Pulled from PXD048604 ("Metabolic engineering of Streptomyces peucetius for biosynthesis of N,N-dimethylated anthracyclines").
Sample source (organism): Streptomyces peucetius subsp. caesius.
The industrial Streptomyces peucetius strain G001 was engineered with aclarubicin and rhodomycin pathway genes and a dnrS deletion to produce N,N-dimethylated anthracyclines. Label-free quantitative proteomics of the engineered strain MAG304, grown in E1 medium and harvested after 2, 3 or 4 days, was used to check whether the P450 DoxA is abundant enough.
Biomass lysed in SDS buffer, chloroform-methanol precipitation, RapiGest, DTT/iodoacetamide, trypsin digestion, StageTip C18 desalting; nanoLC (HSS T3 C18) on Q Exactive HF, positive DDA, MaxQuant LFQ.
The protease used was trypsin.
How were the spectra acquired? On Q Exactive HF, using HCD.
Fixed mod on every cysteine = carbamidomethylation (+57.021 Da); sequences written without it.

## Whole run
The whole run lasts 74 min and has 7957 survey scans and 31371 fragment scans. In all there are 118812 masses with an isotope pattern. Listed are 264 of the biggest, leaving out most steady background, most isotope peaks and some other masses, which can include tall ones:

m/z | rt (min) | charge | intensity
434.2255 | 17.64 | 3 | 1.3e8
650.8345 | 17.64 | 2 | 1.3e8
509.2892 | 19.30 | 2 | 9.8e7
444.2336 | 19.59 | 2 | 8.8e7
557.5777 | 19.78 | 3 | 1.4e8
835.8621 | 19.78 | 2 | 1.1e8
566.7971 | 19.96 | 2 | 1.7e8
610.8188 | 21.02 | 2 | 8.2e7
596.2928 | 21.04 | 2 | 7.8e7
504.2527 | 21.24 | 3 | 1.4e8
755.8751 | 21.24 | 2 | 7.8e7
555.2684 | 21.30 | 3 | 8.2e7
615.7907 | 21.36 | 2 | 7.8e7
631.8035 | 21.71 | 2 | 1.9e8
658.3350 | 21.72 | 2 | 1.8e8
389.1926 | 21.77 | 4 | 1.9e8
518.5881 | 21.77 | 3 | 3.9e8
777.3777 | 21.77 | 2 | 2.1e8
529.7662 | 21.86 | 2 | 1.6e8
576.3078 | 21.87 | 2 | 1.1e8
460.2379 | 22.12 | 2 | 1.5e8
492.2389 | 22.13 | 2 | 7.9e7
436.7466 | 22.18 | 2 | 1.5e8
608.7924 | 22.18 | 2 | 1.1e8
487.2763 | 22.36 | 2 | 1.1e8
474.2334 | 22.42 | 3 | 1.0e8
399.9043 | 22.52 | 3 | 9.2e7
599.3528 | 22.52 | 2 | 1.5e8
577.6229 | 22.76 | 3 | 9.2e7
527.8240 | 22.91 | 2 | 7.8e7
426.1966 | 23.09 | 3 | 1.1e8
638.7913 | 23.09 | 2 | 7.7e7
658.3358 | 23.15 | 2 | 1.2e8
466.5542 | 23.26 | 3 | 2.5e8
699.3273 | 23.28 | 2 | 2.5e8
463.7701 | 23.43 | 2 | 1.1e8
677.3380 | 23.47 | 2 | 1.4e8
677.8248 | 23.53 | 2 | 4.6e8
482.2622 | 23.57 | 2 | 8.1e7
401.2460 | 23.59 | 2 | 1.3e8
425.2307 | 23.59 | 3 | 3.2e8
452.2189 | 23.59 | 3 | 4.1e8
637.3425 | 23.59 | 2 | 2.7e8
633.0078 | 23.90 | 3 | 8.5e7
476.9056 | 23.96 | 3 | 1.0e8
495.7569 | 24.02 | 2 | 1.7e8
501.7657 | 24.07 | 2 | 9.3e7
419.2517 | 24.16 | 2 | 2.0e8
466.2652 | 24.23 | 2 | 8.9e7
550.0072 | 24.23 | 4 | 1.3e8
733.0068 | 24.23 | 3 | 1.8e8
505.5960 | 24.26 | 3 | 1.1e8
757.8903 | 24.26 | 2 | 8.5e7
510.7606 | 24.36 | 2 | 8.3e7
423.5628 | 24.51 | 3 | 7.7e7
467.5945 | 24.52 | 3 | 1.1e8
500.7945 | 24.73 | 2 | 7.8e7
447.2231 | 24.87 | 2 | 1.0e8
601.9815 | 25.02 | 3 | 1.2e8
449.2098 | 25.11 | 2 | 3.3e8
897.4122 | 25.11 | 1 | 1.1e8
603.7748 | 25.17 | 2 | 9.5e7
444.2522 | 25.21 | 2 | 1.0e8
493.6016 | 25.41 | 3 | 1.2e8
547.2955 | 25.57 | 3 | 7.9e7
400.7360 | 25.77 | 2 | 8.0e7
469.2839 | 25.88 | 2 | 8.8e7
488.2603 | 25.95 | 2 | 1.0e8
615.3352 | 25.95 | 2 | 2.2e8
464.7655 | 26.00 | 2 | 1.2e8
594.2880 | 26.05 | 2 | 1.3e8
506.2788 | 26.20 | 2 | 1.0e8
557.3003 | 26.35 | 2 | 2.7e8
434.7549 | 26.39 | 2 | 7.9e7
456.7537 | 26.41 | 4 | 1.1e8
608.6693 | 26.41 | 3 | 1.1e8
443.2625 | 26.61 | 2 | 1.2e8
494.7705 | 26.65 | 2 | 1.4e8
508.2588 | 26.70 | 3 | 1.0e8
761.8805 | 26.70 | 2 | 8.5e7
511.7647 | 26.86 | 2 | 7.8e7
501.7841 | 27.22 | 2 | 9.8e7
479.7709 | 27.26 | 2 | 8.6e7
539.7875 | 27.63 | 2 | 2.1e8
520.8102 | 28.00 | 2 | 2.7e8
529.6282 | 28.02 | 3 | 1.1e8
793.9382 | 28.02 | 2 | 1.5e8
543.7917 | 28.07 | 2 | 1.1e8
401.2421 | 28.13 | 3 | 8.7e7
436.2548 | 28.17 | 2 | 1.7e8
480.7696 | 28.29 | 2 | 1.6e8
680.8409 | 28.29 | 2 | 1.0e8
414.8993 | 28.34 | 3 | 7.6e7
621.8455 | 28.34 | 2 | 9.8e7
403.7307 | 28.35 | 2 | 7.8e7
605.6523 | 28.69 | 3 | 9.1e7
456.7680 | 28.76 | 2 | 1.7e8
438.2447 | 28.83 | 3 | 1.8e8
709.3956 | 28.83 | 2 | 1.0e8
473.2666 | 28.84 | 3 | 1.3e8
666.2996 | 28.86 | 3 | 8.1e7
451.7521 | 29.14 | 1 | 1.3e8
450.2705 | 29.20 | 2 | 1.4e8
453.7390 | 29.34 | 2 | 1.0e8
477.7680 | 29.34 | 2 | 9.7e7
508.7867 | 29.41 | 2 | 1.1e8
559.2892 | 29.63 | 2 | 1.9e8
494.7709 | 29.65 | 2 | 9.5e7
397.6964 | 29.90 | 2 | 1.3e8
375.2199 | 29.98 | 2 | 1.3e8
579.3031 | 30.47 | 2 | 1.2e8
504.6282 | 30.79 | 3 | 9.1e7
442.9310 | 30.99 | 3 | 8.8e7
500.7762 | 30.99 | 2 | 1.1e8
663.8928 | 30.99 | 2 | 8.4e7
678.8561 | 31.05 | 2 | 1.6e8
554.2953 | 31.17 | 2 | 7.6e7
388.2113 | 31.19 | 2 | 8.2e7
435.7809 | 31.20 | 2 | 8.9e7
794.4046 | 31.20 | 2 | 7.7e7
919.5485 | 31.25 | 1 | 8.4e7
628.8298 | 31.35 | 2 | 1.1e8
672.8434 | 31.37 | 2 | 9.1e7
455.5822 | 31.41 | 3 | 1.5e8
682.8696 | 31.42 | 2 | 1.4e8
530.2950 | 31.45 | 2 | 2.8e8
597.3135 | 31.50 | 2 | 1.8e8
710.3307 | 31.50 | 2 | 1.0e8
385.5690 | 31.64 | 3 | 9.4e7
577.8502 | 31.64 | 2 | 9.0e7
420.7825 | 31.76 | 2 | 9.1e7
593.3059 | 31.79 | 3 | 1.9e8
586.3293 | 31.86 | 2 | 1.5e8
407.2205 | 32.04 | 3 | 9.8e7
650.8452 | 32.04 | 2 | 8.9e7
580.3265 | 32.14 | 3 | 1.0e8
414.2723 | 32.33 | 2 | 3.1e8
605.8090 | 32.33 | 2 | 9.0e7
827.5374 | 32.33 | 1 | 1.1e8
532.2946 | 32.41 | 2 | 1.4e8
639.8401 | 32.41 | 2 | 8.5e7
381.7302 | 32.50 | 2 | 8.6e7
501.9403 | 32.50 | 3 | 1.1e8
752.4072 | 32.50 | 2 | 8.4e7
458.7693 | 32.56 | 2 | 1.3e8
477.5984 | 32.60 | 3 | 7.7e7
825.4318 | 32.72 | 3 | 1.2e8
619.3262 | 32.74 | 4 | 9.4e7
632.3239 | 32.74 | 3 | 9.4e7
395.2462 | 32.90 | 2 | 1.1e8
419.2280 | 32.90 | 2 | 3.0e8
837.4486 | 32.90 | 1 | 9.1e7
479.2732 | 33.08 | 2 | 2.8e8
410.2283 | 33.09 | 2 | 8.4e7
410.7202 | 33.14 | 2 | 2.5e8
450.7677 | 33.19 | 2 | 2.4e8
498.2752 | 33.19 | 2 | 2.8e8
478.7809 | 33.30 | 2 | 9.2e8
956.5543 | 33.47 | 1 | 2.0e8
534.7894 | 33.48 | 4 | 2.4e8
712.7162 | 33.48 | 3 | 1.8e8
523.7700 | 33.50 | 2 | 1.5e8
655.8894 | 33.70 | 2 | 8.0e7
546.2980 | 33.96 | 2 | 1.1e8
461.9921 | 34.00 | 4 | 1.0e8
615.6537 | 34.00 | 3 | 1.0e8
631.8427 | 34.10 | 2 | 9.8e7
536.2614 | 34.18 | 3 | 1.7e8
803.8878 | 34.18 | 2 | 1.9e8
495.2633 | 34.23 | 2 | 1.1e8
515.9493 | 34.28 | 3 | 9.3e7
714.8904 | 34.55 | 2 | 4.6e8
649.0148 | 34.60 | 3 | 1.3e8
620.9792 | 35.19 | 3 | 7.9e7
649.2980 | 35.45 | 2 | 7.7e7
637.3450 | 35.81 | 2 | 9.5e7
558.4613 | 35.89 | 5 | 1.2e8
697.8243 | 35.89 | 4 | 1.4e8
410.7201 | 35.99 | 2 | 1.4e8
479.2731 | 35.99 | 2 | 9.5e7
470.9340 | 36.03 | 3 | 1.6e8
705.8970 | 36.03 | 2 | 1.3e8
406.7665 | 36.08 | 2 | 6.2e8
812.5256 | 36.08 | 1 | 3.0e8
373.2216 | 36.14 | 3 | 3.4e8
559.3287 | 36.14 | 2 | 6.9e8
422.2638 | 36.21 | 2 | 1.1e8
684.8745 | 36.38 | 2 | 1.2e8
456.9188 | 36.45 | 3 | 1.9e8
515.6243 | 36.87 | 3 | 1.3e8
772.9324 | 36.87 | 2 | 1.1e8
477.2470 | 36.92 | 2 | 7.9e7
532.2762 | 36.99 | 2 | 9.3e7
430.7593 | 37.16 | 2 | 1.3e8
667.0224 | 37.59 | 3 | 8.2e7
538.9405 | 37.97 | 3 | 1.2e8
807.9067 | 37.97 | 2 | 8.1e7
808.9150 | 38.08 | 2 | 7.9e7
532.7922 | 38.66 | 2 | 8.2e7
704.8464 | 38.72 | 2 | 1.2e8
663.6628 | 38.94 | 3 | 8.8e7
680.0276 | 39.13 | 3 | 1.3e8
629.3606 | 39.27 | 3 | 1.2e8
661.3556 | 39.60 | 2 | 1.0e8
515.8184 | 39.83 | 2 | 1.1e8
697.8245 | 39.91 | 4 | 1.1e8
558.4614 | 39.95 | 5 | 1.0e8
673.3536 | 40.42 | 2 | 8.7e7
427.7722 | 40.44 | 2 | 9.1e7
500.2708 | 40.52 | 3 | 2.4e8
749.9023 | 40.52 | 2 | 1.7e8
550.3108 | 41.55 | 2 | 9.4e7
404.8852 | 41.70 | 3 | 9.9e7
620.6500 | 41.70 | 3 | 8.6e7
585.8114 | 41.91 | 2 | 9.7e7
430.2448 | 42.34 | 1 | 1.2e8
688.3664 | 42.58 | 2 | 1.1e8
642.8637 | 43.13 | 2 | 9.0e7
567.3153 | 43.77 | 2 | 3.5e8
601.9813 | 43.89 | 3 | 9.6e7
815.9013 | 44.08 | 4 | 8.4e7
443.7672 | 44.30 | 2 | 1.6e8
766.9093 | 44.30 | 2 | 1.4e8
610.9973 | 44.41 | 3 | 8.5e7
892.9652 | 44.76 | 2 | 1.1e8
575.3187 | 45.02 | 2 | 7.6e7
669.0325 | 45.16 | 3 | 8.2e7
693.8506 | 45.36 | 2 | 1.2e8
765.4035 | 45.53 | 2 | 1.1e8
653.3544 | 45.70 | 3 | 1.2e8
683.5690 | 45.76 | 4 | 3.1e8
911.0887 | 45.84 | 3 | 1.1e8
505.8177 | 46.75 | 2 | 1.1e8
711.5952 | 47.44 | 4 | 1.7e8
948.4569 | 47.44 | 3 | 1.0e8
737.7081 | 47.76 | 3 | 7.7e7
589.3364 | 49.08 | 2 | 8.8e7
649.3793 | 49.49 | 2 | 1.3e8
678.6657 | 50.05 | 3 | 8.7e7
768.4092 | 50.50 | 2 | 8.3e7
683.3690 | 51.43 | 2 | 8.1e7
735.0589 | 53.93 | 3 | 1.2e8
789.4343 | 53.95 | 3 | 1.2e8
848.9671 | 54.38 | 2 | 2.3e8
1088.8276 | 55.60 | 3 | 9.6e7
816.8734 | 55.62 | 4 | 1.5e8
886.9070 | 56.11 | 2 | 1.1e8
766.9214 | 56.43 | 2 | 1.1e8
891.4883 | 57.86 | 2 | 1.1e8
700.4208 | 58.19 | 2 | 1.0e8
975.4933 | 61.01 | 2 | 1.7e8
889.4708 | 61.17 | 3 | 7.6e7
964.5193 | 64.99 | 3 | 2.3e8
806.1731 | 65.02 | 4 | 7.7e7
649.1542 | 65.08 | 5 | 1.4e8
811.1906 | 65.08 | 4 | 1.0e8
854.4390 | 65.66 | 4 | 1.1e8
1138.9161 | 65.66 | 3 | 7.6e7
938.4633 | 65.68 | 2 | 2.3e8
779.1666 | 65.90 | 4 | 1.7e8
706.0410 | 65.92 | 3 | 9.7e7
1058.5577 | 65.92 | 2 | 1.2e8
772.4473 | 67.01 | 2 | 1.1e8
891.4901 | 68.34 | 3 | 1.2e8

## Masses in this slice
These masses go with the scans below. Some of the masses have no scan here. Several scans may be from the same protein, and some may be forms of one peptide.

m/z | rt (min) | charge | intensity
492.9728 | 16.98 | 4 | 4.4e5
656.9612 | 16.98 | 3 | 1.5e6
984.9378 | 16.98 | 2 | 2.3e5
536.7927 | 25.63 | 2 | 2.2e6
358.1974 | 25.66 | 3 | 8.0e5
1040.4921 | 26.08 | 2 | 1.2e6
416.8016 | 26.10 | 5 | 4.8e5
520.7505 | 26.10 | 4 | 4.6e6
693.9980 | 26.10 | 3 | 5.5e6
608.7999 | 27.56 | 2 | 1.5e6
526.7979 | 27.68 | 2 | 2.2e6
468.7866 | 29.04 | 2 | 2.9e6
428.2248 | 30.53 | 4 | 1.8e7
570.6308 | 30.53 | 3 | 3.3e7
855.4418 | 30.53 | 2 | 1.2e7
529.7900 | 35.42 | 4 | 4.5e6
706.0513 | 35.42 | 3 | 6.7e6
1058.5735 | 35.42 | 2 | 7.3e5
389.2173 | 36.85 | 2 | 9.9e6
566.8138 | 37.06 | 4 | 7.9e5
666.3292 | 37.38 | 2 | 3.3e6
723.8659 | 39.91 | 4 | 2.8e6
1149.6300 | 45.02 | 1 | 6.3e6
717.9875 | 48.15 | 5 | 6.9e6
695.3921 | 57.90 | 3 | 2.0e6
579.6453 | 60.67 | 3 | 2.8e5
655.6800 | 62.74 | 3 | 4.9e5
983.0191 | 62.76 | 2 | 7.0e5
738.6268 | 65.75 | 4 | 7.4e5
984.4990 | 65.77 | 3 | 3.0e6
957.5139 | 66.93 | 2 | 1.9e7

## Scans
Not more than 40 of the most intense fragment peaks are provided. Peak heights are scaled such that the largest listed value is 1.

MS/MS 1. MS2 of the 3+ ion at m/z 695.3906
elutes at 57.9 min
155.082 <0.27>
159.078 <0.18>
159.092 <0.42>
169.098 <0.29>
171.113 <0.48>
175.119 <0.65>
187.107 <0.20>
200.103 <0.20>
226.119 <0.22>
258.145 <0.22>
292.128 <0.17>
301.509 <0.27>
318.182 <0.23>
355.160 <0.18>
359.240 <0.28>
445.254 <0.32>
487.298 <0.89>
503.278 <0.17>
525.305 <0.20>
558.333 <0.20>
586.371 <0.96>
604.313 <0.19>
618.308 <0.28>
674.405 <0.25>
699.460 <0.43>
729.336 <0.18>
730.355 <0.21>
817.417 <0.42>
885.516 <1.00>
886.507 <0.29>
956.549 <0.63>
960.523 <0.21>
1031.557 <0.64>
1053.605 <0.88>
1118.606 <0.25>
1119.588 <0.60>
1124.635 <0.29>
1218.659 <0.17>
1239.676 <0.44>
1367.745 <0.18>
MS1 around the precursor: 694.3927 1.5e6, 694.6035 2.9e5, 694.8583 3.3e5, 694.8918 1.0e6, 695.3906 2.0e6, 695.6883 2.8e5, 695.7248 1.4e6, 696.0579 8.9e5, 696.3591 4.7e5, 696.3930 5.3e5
Fragment ions: 175.119: y1 +R, 359.240: y3 +AI, 487.298: y4 +Q, 586.371: y5 +V, 699.460: y6 +L, 885.516: y8 +GE, 956.549: y9 +A, 1053.605: y10 +P, 1124.635: y11 +A, 1239.676: y12 +D, 1367.745: y13 +K, 200.103: b3 +AGA, 604.313: b7, 960.523: b10 +LKD, 1031.557: b11 +A, 159.078: internal-AS, 169.098: internal-AP, 226.119: internal-PAG, 292.128: internal-SGF, 318.182: internal-GFL, 355.160: internal-DAPA
Likeliest peptide: AGASGFLLKDAPAGELVQAIR
Confidence in the match: secure, 99%
Source protein: Response regulator transcription factor (OGH68_06920, A0ABY6I2M4)

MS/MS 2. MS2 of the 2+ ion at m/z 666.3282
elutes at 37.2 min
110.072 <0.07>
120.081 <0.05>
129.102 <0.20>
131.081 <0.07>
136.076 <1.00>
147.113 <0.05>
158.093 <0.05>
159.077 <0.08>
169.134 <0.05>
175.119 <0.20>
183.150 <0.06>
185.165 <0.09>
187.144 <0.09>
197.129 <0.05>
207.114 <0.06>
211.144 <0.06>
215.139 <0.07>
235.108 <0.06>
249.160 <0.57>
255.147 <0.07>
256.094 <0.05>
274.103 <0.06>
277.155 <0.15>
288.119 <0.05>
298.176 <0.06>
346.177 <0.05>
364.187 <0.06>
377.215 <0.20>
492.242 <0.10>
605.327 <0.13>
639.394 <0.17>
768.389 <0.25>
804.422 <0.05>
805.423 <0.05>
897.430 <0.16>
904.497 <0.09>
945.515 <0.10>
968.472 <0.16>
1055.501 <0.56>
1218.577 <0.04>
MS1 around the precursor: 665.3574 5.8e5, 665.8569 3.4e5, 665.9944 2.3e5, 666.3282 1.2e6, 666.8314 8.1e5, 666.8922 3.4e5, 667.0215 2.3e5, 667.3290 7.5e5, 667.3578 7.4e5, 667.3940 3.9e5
Fragment ions: 175.119: y1 +R, 377.215: y3 +TT, 492.242: y4 +D, 605.327: y5 +L, 768.389: y6 +Y, 897.430: y7 +E, 968.472: y8 +A, 1055.501: y9 +S, 1218.577: y10 +Y, 277.155: b2 +LY, 364.187: b3 +S, 158.093: y1-NH3, 346.177: b3-H2O, 249.160: a2, 131.081: internal-SA-CO, 159.077: internal-SA, 288.119: internal-SAE, 136.076: imm(Y)
Likeliest peptide: LYSAEYLDTTR
Confidence in the match: secure, 99%

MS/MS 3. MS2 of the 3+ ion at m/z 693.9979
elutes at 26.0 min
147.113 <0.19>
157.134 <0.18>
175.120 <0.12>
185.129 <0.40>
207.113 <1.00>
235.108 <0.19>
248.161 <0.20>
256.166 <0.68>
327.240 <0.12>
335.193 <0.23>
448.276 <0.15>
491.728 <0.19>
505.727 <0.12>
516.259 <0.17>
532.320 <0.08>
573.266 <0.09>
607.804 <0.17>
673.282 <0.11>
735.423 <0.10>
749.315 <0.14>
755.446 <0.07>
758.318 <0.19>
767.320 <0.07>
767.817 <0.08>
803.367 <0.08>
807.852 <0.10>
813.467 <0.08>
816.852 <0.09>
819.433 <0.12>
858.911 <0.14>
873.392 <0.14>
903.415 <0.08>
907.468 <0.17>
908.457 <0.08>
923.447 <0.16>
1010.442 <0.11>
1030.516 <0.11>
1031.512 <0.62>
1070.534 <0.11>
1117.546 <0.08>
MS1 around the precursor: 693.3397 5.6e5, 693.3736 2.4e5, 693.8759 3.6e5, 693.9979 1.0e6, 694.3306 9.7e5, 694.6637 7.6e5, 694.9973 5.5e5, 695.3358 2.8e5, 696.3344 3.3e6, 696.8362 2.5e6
Fragment ions: 147.113: y1 +K, 248.161: y2 +T, 335.193: y3 +S, 448.276: y4 +L, 735.423: y7 +TSV, 907.468: y9 +GD, 1070.534: y10 +Y, 858.911: y15(2+), 923.447: y16(2+) +E, 235.108: b2 +SF, 873.392: b7, 1010.442: b8 +H, 505.727: b8(2+), 673.282: b11(2+) +YGD, 767.320: b13(2+) +TS, 816.852: b14(2+) +V, 758.318: b13-H2O(2+), 807.852: b14-H2O(2+), 207.113: a2, 767.817: b13(2+) isotope
Likeliest peptide: SFESHREHYGDTSVLSTK
Confidence in the match: secure, 99%

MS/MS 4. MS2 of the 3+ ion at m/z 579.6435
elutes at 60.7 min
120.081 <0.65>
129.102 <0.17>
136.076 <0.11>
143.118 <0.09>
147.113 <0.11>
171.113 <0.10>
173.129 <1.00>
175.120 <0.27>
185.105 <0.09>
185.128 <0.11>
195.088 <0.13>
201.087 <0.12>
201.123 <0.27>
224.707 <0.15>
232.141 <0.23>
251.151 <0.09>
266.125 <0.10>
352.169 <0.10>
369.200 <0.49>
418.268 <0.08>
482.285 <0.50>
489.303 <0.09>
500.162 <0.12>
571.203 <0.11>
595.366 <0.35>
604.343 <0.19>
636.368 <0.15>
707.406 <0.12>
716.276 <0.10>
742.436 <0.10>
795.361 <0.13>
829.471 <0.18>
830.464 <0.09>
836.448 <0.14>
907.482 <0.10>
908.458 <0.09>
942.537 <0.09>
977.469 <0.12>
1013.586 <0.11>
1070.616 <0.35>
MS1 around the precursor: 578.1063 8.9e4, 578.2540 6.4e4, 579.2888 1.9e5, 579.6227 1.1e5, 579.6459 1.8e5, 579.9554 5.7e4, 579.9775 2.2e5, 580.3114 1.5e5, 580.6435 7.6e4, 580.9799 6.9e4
Fragment ions: 175.120: y1 +R, 232.141: y2 +G, 369.200: y3 +H, 185.105: y3(2+), 482.285: y4 +L, 595.366: y5 +L, 742.436: y6 +F, 829.471: y7 +S, 942.537: y8 +L, 1013.586: y9 +A, 1070.616: y10 +G, 604.343: y11(2+) +H, 201.123: b2 +SL, 795.361: b8, 908.458: b9 +L, 352.169: y3-NH3, 977.469: b10-H2O, 173.129: a2, 185.128: internal-AL, 195.088: internal-HG, 251.151: internal-LH, 266.125: internal-HGA, 120.081: imm(F)
Likeliest peptide: SLDDVHGALSFLLHGR
Confidence in the match: secure, 99%

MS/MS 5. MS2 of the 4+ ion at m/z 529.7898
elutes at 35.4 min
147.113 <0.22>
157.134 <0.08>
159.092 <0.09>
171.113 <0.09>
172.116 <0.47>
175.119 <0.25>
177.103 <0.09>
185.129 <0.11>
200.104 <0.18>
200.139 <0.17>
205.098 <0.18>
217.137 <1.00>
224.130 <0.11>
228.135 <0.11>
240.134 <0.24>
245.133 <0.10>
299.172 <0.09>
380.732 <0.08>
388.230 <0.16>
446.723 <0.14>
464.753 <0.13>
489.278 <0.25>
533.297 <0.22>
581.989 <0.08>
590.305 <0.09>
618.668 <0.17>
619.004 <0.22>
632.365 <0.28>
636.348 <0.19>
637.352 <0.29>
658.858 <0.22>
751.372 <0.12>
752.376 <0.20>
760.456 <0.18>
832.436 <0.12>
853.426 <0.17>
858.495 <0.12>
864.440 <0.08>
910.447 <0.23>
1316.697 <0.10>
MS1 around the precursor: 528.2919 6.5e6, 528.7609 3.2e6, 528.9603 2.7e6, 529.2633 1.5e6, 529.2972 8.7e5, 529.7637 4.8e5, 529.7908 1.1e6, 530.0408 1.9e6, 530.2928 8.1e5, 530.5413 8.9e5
Fragment ions: 147.113: y1 +K, 533.297: y5, 632.365: y6 +V, 760.456: y7 +K, 380.732: y7(2+), 1316.697: y13, 658.858: y13(2+), 581.989: y17(3+), 245.133: b2 +MI, 217.137: a2, 299.172: internal-IQG
Likeliest peptide: MIQGLEKPDSGSIKVGETVK
Confidence in the match: probable, 90%
Another precursor seems to contribute: FGTDFTAAAR, charge 2, m/z 528.76; its peaks: 175.119: y1, 205.098: b2, 388.230: y4, 489.278: y5, 636.348: y6, 751.372: y7

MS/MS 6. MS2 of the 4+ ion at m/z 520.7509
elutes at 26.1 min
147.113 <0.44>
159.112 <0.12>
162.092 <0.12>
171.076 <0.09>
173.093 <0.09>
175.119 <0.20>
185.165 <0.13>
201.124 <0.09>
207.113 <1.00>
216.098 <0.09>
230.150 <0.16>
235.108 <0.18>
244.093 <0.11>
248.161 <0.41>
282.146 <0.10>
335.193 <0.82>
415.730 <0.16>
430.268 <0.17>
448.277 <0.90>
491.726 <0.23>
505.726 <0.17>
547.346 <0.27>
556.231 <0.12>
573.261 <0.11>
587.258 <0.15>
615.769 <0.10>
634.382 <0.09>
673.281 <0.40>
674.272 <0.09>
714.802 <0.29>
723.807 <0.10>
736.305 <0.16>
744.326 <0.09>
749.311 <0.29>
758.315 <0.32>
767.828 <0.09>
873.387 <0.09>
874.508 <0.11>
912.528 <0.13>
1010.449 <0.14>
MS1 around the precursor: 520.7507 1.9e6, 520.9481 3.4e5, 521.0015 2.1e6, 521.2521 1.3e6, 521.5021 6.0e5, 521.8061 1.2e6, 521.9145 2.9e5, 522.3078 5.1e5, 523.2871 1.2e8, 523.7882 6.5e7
Same neutral mass as scan 3, at another charge and at about the same time. The peaks in common include scan 3's b7, b8, b8(2+), b11(2+), y1, y2, y3 and y4.
Fragment ions: 147.113: y1 +K, 248.161: y2 +T, 335.193: y3 +S, 448.277: y4 +L, 547.346: y5 +V, 634.382: y6 +S, 235.108: b2 +SF, 873.387: b7, 1010.449: b8 +H, 505.726: b8(2+), 587.258: b9(2+) +Y, 615.769: b10(2+) +G, 673.281: b11(2+) +D, 723.807: b12(2+) +T, 230.150: y2-H2O, 430.268: y4-H2O, 714.802: b12-H2O(2+), 758.315: b13-H2O(2+), 207.113: a2, 201.124: internal-LS
Likeliest peptide: SFESHREHYGDTSVLSTK
Confidence in the match: secure, 99%

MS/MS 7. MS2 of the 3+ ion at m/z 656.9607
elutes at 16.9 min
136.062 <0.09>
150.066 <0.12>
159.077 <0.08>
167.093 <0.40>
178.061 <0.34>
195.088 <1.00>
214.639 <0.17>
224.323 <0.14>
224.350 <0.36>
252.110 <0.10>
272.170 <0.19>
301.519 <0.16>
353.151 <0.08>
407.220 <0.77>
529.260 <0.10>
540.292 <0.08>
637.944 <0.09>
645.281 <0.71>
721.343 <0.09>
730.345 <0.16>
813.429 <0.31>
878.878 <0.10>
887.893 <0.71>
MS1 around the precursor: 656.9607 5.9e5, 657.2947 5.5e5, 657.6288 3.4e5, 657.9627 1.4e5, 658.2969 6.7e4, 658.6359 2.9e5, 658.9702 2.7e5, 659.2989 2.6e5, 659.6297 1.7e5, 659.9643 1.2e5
Fragment ions: 272.170: y2 +PR, 214.639: y3(2+) +R, 813.429: y7, 407.220: y7(2+), 529.260: y9(2+) +ED, 730.345: y13(2+), 887.893: y16(2+) +GEE, 195.088: b2 +GH, 252.110: b3 +G, 540.292: y4-NH3, 721.343: y13-H2O(2+), 878.878: y16-H2O(2+), 167.093: a2
Likeliest peptide: GHGEETTAEEDGAQERPR
Confidence in the match: probable, 90%

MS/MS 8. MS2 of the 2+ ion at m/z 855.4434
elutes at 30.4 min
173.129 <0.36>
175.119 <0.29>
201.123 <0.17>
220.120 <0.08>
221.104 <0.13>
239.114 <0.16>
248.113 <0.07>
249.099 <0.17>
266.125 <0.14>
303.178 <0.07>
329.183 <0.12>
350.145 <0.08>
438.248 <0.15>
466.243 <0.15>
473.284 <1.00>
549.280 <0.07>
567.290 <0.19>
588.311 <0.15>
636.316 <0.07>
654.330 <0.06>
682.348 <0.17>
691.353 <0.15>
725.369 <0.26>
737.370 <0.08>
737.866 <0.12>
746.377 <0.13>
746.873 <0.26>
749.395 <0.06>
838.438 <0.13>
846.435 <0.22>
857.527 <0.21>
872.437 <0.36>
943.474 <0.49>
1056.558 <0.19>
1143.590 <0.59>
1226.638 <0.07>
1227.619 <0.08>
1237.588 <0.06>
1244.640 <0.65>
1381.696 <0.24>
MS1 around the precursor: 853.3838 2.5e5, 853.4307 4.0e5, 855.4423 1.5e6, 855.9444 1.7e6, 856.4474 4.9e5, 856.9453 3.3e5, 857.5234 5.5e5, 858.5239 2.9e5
Fragment ions: 175.119: y1 +R, 303.178: y2 +Q, 473.284: y4 +GL, 588.311: y5 +D, 725.369: y6 +H, 872.437: y7 +F, 943.474: y8 +A, 1056.558: y9 +L, 1143.590: y10 +S, 1244.640: y11 +T, 1381.696: y12 +H, 691.353: y12(2+), 201.123: b2 +TV, 329.183: b3 +Q, 466.243: b4 +H, 567.290: b5 +T, 838.438: b8 +SLA, 1237.588: b11 +FHD, 1226.638: y11-H2O, 1227.619: y11-NH3, 682.348: y12-H2O(2+), 746.377: y13-H2O(2+), 746.873: y13-NH3(2+), 549.280: b5-H2O, 636.316: b6-H2O, 749.395: b7-H2O, 173.129: a2, 438.248: a4, 846.435: precursor-H2O(2+), 221.104: internal-HT-H2O, 239.114: internal-HT, 266.125: internal-QH
Likeliest peptide: TVQHTSLAFHDGLQR
Confidence in the match: secure, 99%

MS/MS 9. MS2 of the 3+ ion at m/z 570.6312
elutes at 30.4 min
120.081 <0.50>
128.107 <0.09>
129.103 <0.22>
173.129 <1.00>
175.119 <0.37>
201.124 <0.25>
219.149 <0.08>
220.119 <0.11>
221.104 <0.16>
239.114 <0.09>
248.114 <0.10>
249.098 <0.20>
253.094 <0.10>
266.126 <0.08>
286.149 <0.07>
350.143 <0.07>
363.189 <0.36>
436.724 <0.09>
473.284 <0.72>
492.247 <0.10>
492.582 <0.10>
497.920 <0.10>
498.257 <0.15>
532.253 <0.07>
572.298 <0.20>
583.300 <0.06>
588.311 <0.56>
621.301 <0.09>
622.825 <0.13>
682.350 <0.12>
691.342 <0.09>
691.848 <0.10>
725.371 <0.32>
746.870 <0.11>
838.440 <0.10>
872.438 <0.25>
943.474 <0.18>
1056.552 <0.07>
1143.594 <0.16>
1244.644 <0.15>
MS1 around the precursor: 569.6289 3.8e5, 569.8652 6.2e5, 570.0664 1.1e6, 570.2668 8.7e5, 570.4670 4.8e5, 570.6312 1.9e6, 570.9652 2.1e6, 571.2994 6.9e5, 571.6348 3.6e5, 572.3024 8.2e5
Same neutral mass as scan 8, in a different charge state and at about the same time. Recurring here: that scan's y4, y5, y6, y7, y8, y9, y10 and y11.
Fragment ions: 175.119: y1 +R, 473.284: y4 +GLQ, 588.311: y5 +D, 725.371: y6 +H, 363.189: y6(2+), 872.438: y7 +F, 436.724: y7(2+), 943.474: y8 +A, 1056.552: y9 +L, 1143.594: y10 +S, 572.298: y10(2+), 1244.644: y11 +T, 622.825: y11(2+), 201.124: b2 +TV, 838.440: b8, 286.149: y2-NH3, 682.350: y12-H2O(2+), 746.870: y13-NH3(2+), 173.129: a2, 221.104: internal-HT-H2O, 239.114: internal-HT, 253.094: internal-HD, 266.126: internal-QH, 120.081: imm(F)
Likeliest peptide: TVQHTSLAFHDGLQR
Confidence in the match: secure, 99%

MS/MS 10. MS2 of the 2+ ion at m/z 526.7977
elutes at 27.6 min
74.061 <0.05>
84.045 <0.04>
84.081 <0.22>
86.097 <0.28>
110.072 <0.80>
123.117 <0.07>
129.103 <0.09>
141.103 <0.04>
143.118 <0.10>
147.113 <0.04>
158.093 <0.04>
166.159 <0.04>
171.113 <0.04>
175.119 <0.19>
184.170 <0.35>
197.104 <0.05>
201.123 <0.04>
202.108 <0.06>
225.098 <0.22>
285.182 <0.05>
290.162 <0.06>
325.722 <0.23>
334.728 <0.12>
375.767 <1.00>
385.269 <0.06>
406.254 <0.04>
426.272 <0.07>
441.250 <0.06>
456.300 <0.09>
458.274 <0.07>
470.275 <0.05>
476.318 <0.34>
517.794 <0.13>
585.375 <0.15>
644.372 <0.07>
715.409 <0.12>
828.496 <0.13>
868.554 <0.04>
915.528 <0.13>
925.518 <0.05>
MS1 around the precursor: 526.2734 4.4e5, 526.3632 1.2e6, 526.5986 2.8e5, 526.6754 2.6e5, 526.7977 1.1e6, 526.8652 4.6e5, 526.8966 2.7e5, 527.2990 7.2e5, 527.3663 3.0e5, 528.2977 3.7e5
Fragment ions: 175.119: y1 +R, 458.274: y4 +PSV, 644.372: y6 +SV, 715.409: y7 +A, 828.496: y8 +L, 915.528: y9 +S, 225.098: b2 +HS, 158.093: y1-NH3, 441.250: y4-NH3, 197.104: a2, 517.794: precursor-H2O(2+), 86.097: imm(L/I), 110.072: imm(H)
Likeliest peptide: HSLASVPSVR
Confidence in the match: secure, 99%

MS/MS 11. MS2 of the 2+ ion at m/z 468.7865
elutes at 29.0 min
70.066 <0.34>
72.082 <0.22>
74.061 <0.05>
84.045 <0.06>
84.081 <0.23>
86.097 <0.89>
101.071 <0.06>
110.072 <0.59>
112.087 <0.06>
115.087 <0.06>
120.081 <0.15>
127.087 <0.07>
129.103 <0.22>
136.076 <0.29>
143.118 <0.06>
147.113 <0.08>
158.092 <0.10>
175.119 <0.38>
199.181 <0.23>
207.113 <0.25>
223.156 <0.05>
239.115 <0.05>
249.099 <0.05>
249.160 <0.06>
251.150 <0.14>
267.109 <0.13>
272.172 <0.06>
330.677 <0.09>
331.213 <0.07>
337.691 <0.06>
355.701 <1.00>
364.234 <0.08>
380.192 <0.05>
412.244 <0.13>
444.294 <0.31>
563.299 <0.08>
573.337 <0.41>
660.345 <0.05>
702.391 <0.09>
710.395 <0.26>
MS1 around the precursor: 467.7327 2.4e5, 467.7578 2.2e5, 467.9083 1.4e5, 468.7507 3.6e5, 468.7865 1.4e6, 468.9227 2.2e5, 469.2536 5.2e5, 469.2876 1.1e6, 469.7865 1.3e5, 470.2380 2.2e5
Fragment ions: 175.119: y1 +R, 331.213: y3 +GV, 444.294: y4 +L, 573.337: y5 +E, 710.395: y6 +H, 355.701: y6(2+), 412.244: y7(2+) +L, 364.234: b3 +ILH, 158.092: y1-NH3, 199.181: a2, 223.156: internal-LH-CO, 239.115: internal-HE-CO, 249.099: internal-HE-H2O, 251.150: internal-LH, 267.109: internal-HE, 380.192: internal-LHE, 72.082: imm(V), 84.045: imm(E-H2O), 86.097: imm(L/I), 110.072: imm(H), 112.087: imm(R-NH3)
Likeliest peptide: ILHELGVR
Confidence in the match: secure, 99%

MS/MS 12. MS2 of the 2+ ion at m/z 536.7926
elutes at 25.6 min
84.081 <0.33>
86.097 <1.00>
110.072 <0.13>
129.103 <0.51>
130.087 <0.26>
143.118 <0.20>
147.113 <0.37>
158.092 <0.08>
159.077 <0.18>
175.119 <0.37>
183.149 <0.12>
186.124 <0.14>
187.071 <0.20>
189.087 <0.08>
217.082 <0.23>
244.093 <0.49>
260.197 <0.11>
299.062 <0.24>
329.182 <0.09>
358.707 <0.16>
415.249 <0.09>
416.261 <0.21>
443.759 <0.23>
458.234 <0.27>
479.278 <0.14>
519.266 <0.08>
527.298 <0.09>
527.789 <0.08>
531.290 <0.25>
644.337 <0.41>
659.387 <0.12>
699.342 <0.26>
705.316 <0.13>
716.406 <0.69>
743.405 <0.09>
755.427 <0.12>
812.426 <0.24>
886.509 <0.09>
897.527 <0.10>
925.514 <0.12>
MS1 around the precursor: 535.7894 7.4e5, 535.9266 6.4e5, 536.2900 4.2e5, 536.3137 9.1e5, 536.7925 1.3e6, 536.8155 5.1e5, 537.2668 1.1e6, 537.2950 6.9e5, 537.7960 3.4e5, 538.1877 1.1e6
Fragment ions: 147.113: y1 +K, 659.387: y6, 716.406: y7 +G, 358.707: y7(2+), 415.249: y8(2+) +L, 886.509: y9 +G, 443.759: y9(2+), 479.278: y10(2+) +A, 187.071: b2 +DA, 244.093: b3 +G, 129.103: y1-H2O, 130.087: y1-NH3, 186.124: y2-H2O, 159.077: a2, 527.789: precursor-H2O(2+), 84.081: imm(K-NH3), 86.097: imm(L/I)
Likeliest peptide: DAGLGRDLAGK
Confidence in the match: secure, 99%

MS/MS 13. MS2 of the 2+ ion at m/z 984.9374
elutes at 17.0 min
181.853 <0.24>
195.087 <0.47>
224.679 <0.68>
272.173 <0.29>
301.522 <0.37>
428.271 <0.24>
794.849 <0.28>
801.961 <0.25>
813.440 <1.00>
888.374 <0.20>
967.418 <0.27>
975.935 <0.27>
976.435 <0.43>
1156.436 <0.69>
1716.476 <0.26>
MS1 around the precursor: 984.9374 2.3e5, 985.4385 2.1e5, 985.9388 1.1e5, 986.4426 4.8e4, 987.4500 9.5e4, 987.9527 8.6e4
Same neutral mass as scan 7, at another charge and at about the same time. Shared peaks include scan 7's b2, y2 and y7.
Fragment ions: 272.173: y2 +PR, 428.271: y3 +R, 813.440: y7, 794.849: y14(2+), 195.087: b2 +GH, 1156.436: b11, 975.935: precursor-H2O(2+), 976.435: precursor-NH3(2+)
Likeliest peptide: GHGEETTAEEDGAQERPR
Confidence in the match: probable, 90%

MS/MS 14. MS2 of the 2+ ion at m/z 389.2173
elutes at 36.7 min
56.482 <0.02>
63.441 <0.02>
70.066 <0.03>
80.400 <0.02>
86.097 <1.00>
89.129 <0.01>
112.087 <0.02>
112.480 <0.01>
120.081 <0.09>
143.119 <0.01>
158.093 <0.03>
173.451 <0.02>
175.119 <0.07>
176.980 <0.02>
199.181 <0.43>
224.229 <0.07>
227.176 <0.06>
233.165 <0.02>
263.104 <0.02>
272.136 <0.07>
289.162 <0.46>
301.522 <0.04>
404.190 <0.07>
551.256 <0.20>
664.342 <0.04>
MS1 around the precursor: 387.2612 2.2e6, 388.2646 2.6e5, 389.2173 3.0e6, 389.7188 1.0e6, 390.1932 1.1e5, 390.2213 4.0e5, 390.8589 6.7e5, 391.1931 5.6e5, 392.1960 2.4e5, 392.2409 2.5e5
Fragment ions: 175.119: y1 +R, 289.162: y3 +GG, 404.190: y4 +D, 551.256: y5 +F, 664.342: y6 +L, 227.176: b2 +LL, 158.093: y1-NH3, 272.136: y3-NH3, 199.181: a2, 263.104: internal-FD, 86.097: imm(L/I), 112.087: imm(R-NH3), 120.081: imm(F)
Likeliest peptide: LLFDGGR
Confidence in the match: uncertain, 50%
Next best: LIFDGGR, uncertain, 50%
I/L variants: identical fragment masses.
Source protein: NUDIX domain-containing protein (OGH68_04200, A0ABY6I1V0)

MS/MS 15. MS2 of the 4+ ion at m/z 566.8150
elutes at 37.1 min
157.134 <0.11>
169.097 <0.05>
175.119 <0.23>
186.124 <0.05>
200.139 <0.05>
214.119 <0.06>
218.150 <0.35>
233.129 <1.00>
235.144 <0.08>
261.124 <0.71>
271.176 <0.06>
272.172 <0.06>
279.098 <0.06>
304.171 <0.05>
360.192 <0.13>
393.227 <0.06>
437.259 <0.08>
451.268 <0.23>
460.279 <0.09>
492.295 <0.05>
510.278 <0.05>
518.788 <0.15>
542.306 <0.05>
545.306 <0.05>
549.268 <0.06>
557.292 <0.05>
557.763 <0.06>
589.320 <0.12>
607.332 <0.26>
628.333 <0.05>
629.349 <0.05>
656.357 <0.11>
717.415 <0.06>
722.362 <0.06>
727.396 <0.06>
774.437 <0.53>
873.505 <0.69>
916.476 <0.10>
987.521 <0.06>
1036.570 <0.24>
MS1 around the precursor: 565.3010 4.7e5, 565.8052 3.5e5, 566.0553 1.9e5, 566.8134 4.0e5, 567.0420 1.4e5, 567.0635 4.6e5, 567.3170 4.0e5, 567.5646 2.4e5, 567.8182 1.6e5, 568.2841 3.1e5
Fragment ions: 175.119: y1 +R, 272.172: y2 +P, 510.278: y4 +TH, 607.332: y5 +P, 304.171: y5(2+), 722.362: y6 +D, 214.119: b3 +AAA, 589.320: y5-H2O, 629.349: y11-NH3(2+), 186.124: a3
Likeliest peptide: AAAATPDRVHQLVLVDPTHPR
Confidence in the match: probable, 90%

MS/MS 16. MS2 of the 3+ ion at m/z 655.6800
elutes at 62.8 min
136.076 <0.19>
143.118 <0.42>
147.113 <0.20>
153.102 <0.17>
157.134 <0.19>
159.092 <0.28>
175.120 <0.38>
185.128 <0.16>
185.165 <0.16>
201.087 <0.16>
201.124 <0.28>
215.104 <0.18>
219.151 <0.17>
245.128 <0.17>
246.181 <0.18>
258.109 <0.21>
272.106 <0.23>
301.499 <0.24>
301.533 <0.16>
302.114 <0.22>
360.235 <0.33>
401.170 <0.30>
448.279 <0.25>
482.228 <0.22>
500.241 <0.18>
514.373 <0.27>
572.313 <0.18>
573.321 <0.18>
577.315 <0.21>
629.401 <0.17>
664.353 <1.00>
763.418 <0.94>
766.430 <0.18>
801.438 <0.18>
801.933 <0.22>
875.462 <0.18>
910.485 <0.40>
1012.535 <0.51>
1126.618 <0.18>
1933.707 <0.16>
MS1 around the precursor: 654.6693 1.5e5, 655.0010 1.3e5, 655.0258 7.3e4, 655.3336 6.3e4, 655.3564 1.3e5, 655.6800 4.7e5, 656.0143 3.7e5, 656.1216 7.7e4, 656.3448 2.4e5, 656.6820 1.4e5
Fragment ions: 147.113: y1 +K, 246.181: y2 +V, 448.279: y4 +TT, 577.315: y5 +E, 664.353: y6 +S, 763.418: y7 +V, 910.485: y8 +F, 153.102: b2-H2O, 143.118: a2, 258.109: internal-AAD
Likeliest peptide: GLSNAEIAADLFVSETTVK
Confidence in the match: probable, 90%
Source protein: Response regulator transcription factor (OGH68_06920, A0ABY6I2M4)

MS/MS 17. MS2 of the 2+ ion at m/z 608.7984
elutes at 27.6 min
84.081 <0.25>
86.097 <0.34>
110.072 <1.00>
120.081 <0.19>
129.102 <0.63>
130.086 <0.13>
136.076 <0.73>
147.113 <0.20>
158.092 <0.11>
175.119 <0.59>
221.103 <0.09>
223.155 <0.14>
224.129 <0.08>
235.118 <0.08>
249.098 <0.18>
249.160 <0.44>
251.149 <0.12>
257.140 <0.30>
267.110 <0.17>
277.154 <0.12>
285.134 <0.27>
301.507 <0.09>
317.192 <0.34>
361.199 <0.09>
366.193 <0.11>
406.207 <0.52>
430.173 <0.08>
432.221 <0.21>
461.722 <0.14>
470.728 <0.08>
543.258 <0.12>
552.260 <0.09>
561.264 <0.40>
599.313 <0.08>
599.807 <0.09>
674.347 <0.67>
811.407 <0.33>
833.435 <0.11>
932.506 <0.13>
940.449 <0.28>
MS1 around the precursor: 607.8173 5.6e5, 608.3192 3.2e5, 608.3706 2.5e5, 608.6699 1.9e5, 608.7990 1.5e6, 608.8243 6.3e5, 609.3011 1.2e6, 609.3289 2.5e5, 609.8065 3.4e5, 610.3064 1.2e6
Fragment ions: 175.119: y1 +R, 317.192: y3 +AA, 432.221: y4 +D, 561.264: y5 +E, 674.347: y6 +L, 811.407: y7 +H, 406.207: y7(2+), 940.449: y8 +E, 470.728: y8(2+), 552.260: y9(2+) +Y, 277.154: b2 +LY, 543.258: b4 +EH, 158.092: y1-NH3, 461.722: y8-H2O(2+), 249.160: a2, 223.155: internal-HL-CO, 249.098: internal-EH-H2O, 251.149: internal-HL, 267.110: internal-EH, 430.173: internal-YEH, 86.097: imm(L/I), 110.072: imm(H), 136.076: imm(Y)
Likeliest peptide: LYEHLEDAAR
Confidence in the match: probable, 90%

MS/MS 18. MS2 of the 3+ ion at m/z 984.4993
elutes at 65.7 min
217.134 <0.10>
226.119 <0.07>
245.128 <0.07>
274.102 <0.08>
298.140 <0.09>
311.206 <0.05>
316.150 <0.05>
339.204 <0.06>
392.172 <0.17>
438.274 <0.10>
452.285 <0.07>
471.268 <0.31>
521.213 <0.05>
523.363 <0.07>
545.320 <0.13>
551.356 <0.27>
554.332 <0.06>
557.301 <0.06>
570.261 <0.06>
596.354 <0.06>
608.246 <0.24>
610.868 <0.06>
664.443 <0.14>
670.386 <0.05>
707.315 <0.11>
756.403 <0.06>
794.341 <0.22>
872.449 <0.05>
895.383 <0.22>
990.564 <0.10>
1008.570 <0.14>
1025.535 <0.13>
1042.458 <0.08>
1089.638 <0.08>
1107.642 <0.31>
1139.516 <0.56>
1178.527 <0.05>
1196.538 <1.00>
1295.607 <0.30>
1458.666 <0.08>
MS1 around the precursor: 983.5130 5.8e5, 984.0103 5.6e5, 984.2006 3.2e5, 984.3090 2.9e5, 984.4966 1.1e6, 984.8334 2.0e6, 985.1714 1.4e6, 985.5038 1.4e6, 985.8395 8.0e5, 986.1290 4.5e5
Fragment ions: 392.172: y3 +GCR, 521.213: y4 +E, 608.246: y5 +S, 707.315: y6 +V, 794.341: y7 +S, 1042.458: y9 +FT, 1139.516: y10 +P, 570.261: y10(2+), 1196.538: y11 +G, 1295.607: y12 +V, 1458.666: y13 +Y, 438.274: b5, 551.356: b6 +I, 664.443: b7 +I, 1008.570: b11, 1107.642: b12 +V, 1178.527: y11-H2O, 990.564: b11-H2O, 1089.638: b12-H2O, 523.363: a6, 217.134: internal-PF-CO, 226.119: internal-GPA, 245.128: internal-PF, 274.102: internal-SDA, 298.140: internal-DTV-H2O, 316.150: internal-DTV, 339.204: internal-GPAI, 452.285: internal-PAIIG
Likeliest peptide: IVGPAIIGADTVISDAYVGPFTSVSEGCR
Confidence in the match: secure, 99%

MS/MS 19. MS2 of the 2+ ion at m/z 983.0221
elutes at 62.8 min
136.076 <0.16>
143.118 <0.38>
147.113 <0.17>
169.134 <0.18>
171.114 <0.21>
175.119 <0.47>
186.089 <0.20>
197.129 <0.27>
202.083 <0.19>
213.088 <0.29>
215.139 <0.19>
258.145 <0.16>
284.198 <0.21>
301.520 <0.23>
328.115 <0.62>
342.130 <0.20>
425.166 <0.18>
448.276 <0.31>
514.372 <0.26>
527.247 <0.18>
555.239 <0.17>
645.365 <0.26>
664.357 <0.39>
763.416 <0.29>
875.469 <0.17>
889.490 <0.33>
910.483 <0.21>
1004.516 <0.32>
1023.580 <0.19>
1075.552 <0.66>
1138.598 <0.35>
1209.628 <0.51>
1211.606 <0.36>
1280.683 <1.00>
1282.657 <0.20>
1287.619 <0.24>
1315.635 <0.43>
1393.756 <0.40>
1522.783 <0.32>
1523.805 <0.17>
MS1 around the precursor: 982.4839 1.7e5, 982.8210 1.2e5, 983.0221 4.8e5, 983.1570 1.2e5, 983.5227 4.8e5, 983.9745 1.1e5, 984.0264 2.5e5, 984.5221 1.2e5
The same neutral mass as scan 16, at another charge and at about the same time. Recurring here: that scan's y1, y4, y6, y7 and y8.
Fragment ions: 147.113: y1 +K, 448.276: y4 +TTV, 664.357: y6 +SE, 763.416: y7 +V, 910.483: y8 +F, 1023.580: y9 +L, 1138.598: y10 +D, 1209.628: y11 +A, 1280.683: y12 +A, 1393.756: y13 +I, 1522.783: y14 +E, 171.114: b2 +GL, 258.145: b3 +S, 555.239: b6-NH3, 143.118: a2, 186.089: internal-NA, 202.083: internal-SN
Likeliest peptide: GLSNAEIAADLFVSETTVK
Confidence in the match: probable, 90%
Source protein: Response regulator transcription factor (OGH68_06920, A0ABY6I2M4)

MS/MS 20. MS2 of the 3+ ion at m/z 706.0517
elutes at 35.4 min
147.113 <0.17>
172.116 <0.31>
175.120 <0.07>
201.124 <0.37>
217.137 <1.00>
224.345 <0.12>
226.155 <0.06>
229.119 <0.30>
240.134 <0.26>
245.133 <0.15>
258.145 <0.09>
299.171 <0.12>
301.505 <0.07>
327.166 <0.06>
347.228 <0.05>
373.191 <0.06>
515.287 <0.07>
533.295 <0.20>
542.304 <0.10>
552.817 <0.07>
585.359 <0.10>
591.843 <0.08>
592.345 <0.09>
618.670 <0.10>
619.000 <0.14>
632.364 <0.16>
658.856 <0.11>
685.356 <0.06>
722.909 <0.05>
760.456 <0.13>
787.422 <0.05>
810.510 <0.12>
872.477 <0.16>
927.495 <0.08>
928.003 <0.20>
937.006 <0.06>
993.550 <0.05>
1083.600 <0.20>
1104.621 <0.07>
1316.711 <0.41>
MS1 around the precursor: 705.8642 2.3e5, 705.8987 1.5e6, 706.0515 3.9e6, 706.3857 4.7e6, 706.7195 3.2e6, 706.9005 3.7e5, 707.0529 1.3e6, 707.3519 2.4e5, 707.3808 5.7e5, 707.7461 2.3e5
Same neutral mass as scan 5, at another charge and at about the same time. The peaks in common include that scan's b2, y1, y5, y6, y7, y13 and y13(2+).
Fragment ions: 147.113: y1 +K, 347.228: y3 +TV, 533.295: y5 +GE, 632.364: y6 +V, 760.456: y7 +K, 1104.621: y11, 552.817: y11(2+), 1316.711: y13 +PD, 658.856: y13(2+), 722.909: y14(2+) +K, 787.422: y15(2+) +E, 872.477: y17(2+) +GL, 245.133: b2 +MI, 373.191: b3 +Q, 515.287: y5-H2O, 258.145: y5-H2O(2+), 927.495: y18-H2O(2+), 928.003: y18-NH3(2+), 217.137: a2, 201.124: internal-SI, 226.155: internal-KP, 299.171: internal-IQG
Likeliest peptide: MIQGLEKPDSGSIKVGETVK
Confidence in the match: secure, 99%

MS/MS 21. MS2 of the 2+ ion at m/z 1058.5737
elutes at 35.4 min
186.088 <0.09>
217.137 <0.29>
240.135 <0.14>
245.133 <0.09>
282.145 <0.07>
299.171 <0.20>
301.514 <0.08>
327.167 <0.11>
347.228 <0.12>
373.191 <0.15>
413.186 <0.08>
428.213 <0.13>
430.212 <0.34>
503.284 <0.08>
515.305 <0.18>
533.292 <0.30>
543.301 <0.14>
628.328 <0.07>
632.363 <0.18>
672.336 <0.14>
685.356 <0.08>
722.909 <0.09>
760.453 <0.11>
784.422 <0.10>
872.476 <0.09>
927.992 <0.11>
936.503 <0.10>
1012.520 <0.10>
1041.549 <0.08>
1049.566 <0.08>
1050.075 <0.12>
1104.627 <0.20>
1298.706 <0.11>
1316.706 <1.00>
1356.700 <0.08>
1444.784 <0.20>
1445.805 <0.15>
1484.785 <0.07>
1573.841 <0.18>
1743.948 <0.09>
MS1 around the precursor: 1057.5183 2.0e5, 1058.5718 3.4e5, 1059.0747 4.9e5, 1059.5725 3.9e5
Same neutral mass as scan 20, in a different charge state and at about the same time. Shared peaks include that scan's y3, y5, y6, y7, y11, y13, y14(2+) and y17(2+).
Fragment ions: 347.228: y3 +TVK, 533.292: y5 +GE, 632.363: y6 +V, 760.453: y7 +K, 1104.627: y11, 1316.706: y13 +PD, 1444.784: y14 +K, 722.909: y14(2+), 1573.841: y15 +E, 1743.948: y17 +GL, 872.476: y17(2+), 936.503: y18(2+) +Q, 245.133: b2 +MI, 373.191: b3 +Q, 430.212: b4 +G, 543.301: b5 +L, 672.336: b6 +E, 1012.520: b9 +KPD, 1356.700: b13, 1484.785: b14 +K, 1298.706: y13-H2O, 927.992: y18-NH3(2+), 413.186: b4-NH3, 217.137: a2, 515.305: a5, 1049.566: precursor-H2O(2+), 1050.075: precursor-NH3(2+), 186.088: internal-QG, 299.171: internal-IQG, 428.213: internal-QGLE
Likeliest peptide: MIQGLEKPDSGSIKVGETVK
Confidence in the match: secure, 99%

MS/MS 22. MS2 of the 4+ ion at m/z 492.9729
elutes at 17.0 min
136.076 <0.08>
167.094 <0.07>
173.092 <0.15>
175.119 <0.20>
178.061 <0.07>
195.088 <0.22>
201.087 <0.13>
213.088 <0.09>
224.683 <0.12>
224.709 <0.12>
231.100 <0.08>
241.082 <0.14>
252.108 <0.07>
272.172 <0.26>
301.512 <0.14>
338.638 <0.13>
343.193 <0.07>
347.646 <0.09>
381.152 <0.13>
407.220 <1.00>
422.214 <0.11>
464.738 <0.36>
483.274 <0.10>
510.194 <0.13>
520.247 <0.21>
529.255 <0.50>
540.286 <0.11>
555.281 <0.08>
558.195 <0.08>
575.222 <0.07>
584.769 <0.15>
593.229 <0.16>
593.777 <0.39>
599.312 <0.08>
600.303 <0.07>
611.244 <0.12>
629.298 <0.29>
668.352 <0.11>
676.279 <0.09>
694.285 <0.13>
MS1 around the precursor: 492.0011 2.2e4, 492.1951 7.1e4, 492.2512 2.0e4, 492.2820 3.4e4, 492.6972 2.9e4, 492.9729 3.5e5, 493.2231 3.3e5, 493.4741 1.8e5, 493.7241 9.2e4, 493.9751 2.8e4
The same neutral mass as scan 7, in a different charge state and at about the same time. Shared peaks include that scan's b2, b3, y2, y7(2+) and y9(2+).
Fragment ions: 175.119: y1 +R, 272.172: y2 +P, 343.193: y5(2+) +QER, 407.220: y7(2+) +GA, 464.738: y8(2+) +D, 529.255: y9(2+) +E, 593.777: y10(2+) +E, 629.298: y11(2+) +A, 195.088: b2 +GH, 252.108: b3 +G, 381.152: b4 +E, 510.194: b5 +E, 611.244: b6 +T, 540.286: y4-NH3, 668.352: y5-NH3, 520.247: y9-H2O(2+), 584.769: y10-H2O(2+), 593.229: b6-H2O, 694.285: b7-H2O, 347.646: b7-H2O(2+), 167.094: a2, 173.092: internal-TA, 201.087: internal-AE, 213.088: internal-ET-H2O, 231.100: internal-ET
Likeliest peptide: GHGEETTAEEDGAQERPR
Confidence in the match: secure, 99%

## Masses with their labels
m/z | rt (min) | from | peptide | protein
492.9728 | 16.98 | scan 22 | GHGEETTAEEDGAQERPR | -
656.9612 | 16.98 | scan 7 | GHGEETTAEEDGAQERPR | -
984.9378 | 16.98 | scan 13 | GHGEETTAEEDGAQERPR | -
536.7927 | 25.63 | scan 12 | DAGLGRDLAGK | -
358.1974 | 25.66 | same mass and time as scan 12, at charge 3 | DAGLGRDLAGK | -
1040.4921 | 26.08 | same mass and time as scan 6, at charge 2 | SFESHREHYGDTSVLSTK | -
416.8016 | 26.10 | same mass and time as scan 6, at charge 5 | SFESHREHYGDTSVLSTK | -
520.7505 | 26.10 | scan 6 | SFESHREHYGDTSVLSTK | -
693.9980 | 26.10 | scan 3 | SFESHREHYGDTSVLSTK | -
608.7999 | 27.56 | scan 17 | LYEHLEDAAR | -
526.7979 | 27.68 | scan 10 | HSLASVPSVR | -
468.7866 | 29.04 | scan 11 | ILHELGVR | -
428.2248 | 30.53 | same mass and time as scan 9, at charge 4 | TVQHTSLAFHDGLQR | -
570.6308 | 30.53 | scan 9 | TVQHTSLAFHDGLQR | -
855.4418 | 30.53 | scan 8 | TVQHTSLAFHDGLQR | -
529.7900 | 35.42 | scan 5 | MIQGLEKPDSGSIKVGETVK | -
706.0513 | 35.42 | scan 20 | MIQGLEKPDSGSIKVGETVK | -
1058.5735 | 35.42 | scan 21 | MIQGLEKPDSGSIKVGETVK | -
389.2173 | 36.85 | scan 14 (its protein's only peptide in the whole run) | LLFDGGR (I or L uncertain) | NUDIX domain-containing protein (A0ABY6I1V0) (rests on one peptide)
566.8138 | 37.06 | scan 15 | AAAATPDRVHQLVLVDPTHPR | -
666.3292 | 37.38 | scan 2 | LYSAEYLDTTR | -
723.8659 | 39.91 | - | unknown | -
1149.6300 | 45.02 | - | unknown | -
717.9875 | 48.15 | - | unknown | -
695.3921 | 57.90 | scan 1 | AGASGFLLKDAPAGELVQAIR | Response regulator transcription factor (A0ABY6I2M4)
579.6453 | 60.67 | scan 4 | SLDDVHGALSFLLHGR | -
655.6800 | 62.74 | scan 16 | GLSNAEIAADLFVSETTVK | Response regulator transcription factor (A0ABY6I2M4)
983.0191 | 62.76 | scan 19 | GLSNAEIAADLFVSETTVK | Response regulator transcription factor (A0ABY6I2M4)
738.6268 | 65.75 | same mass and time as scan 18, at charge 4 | IVGPAIIGADTVISDAYVGPFTSVSEGCR | -
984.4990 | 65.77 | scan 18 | IVGPAIIGADTVISDAYVGPFTSVSEGCR | -
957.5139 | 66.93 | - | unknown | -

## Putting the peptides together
- Scans 1, 16 and 19: 2 peptides of Response regulator transcription factor (OGH68_06920, A0ABY6I2M4). These scans cover residues 99-119 and 172-190 of its 223 residues.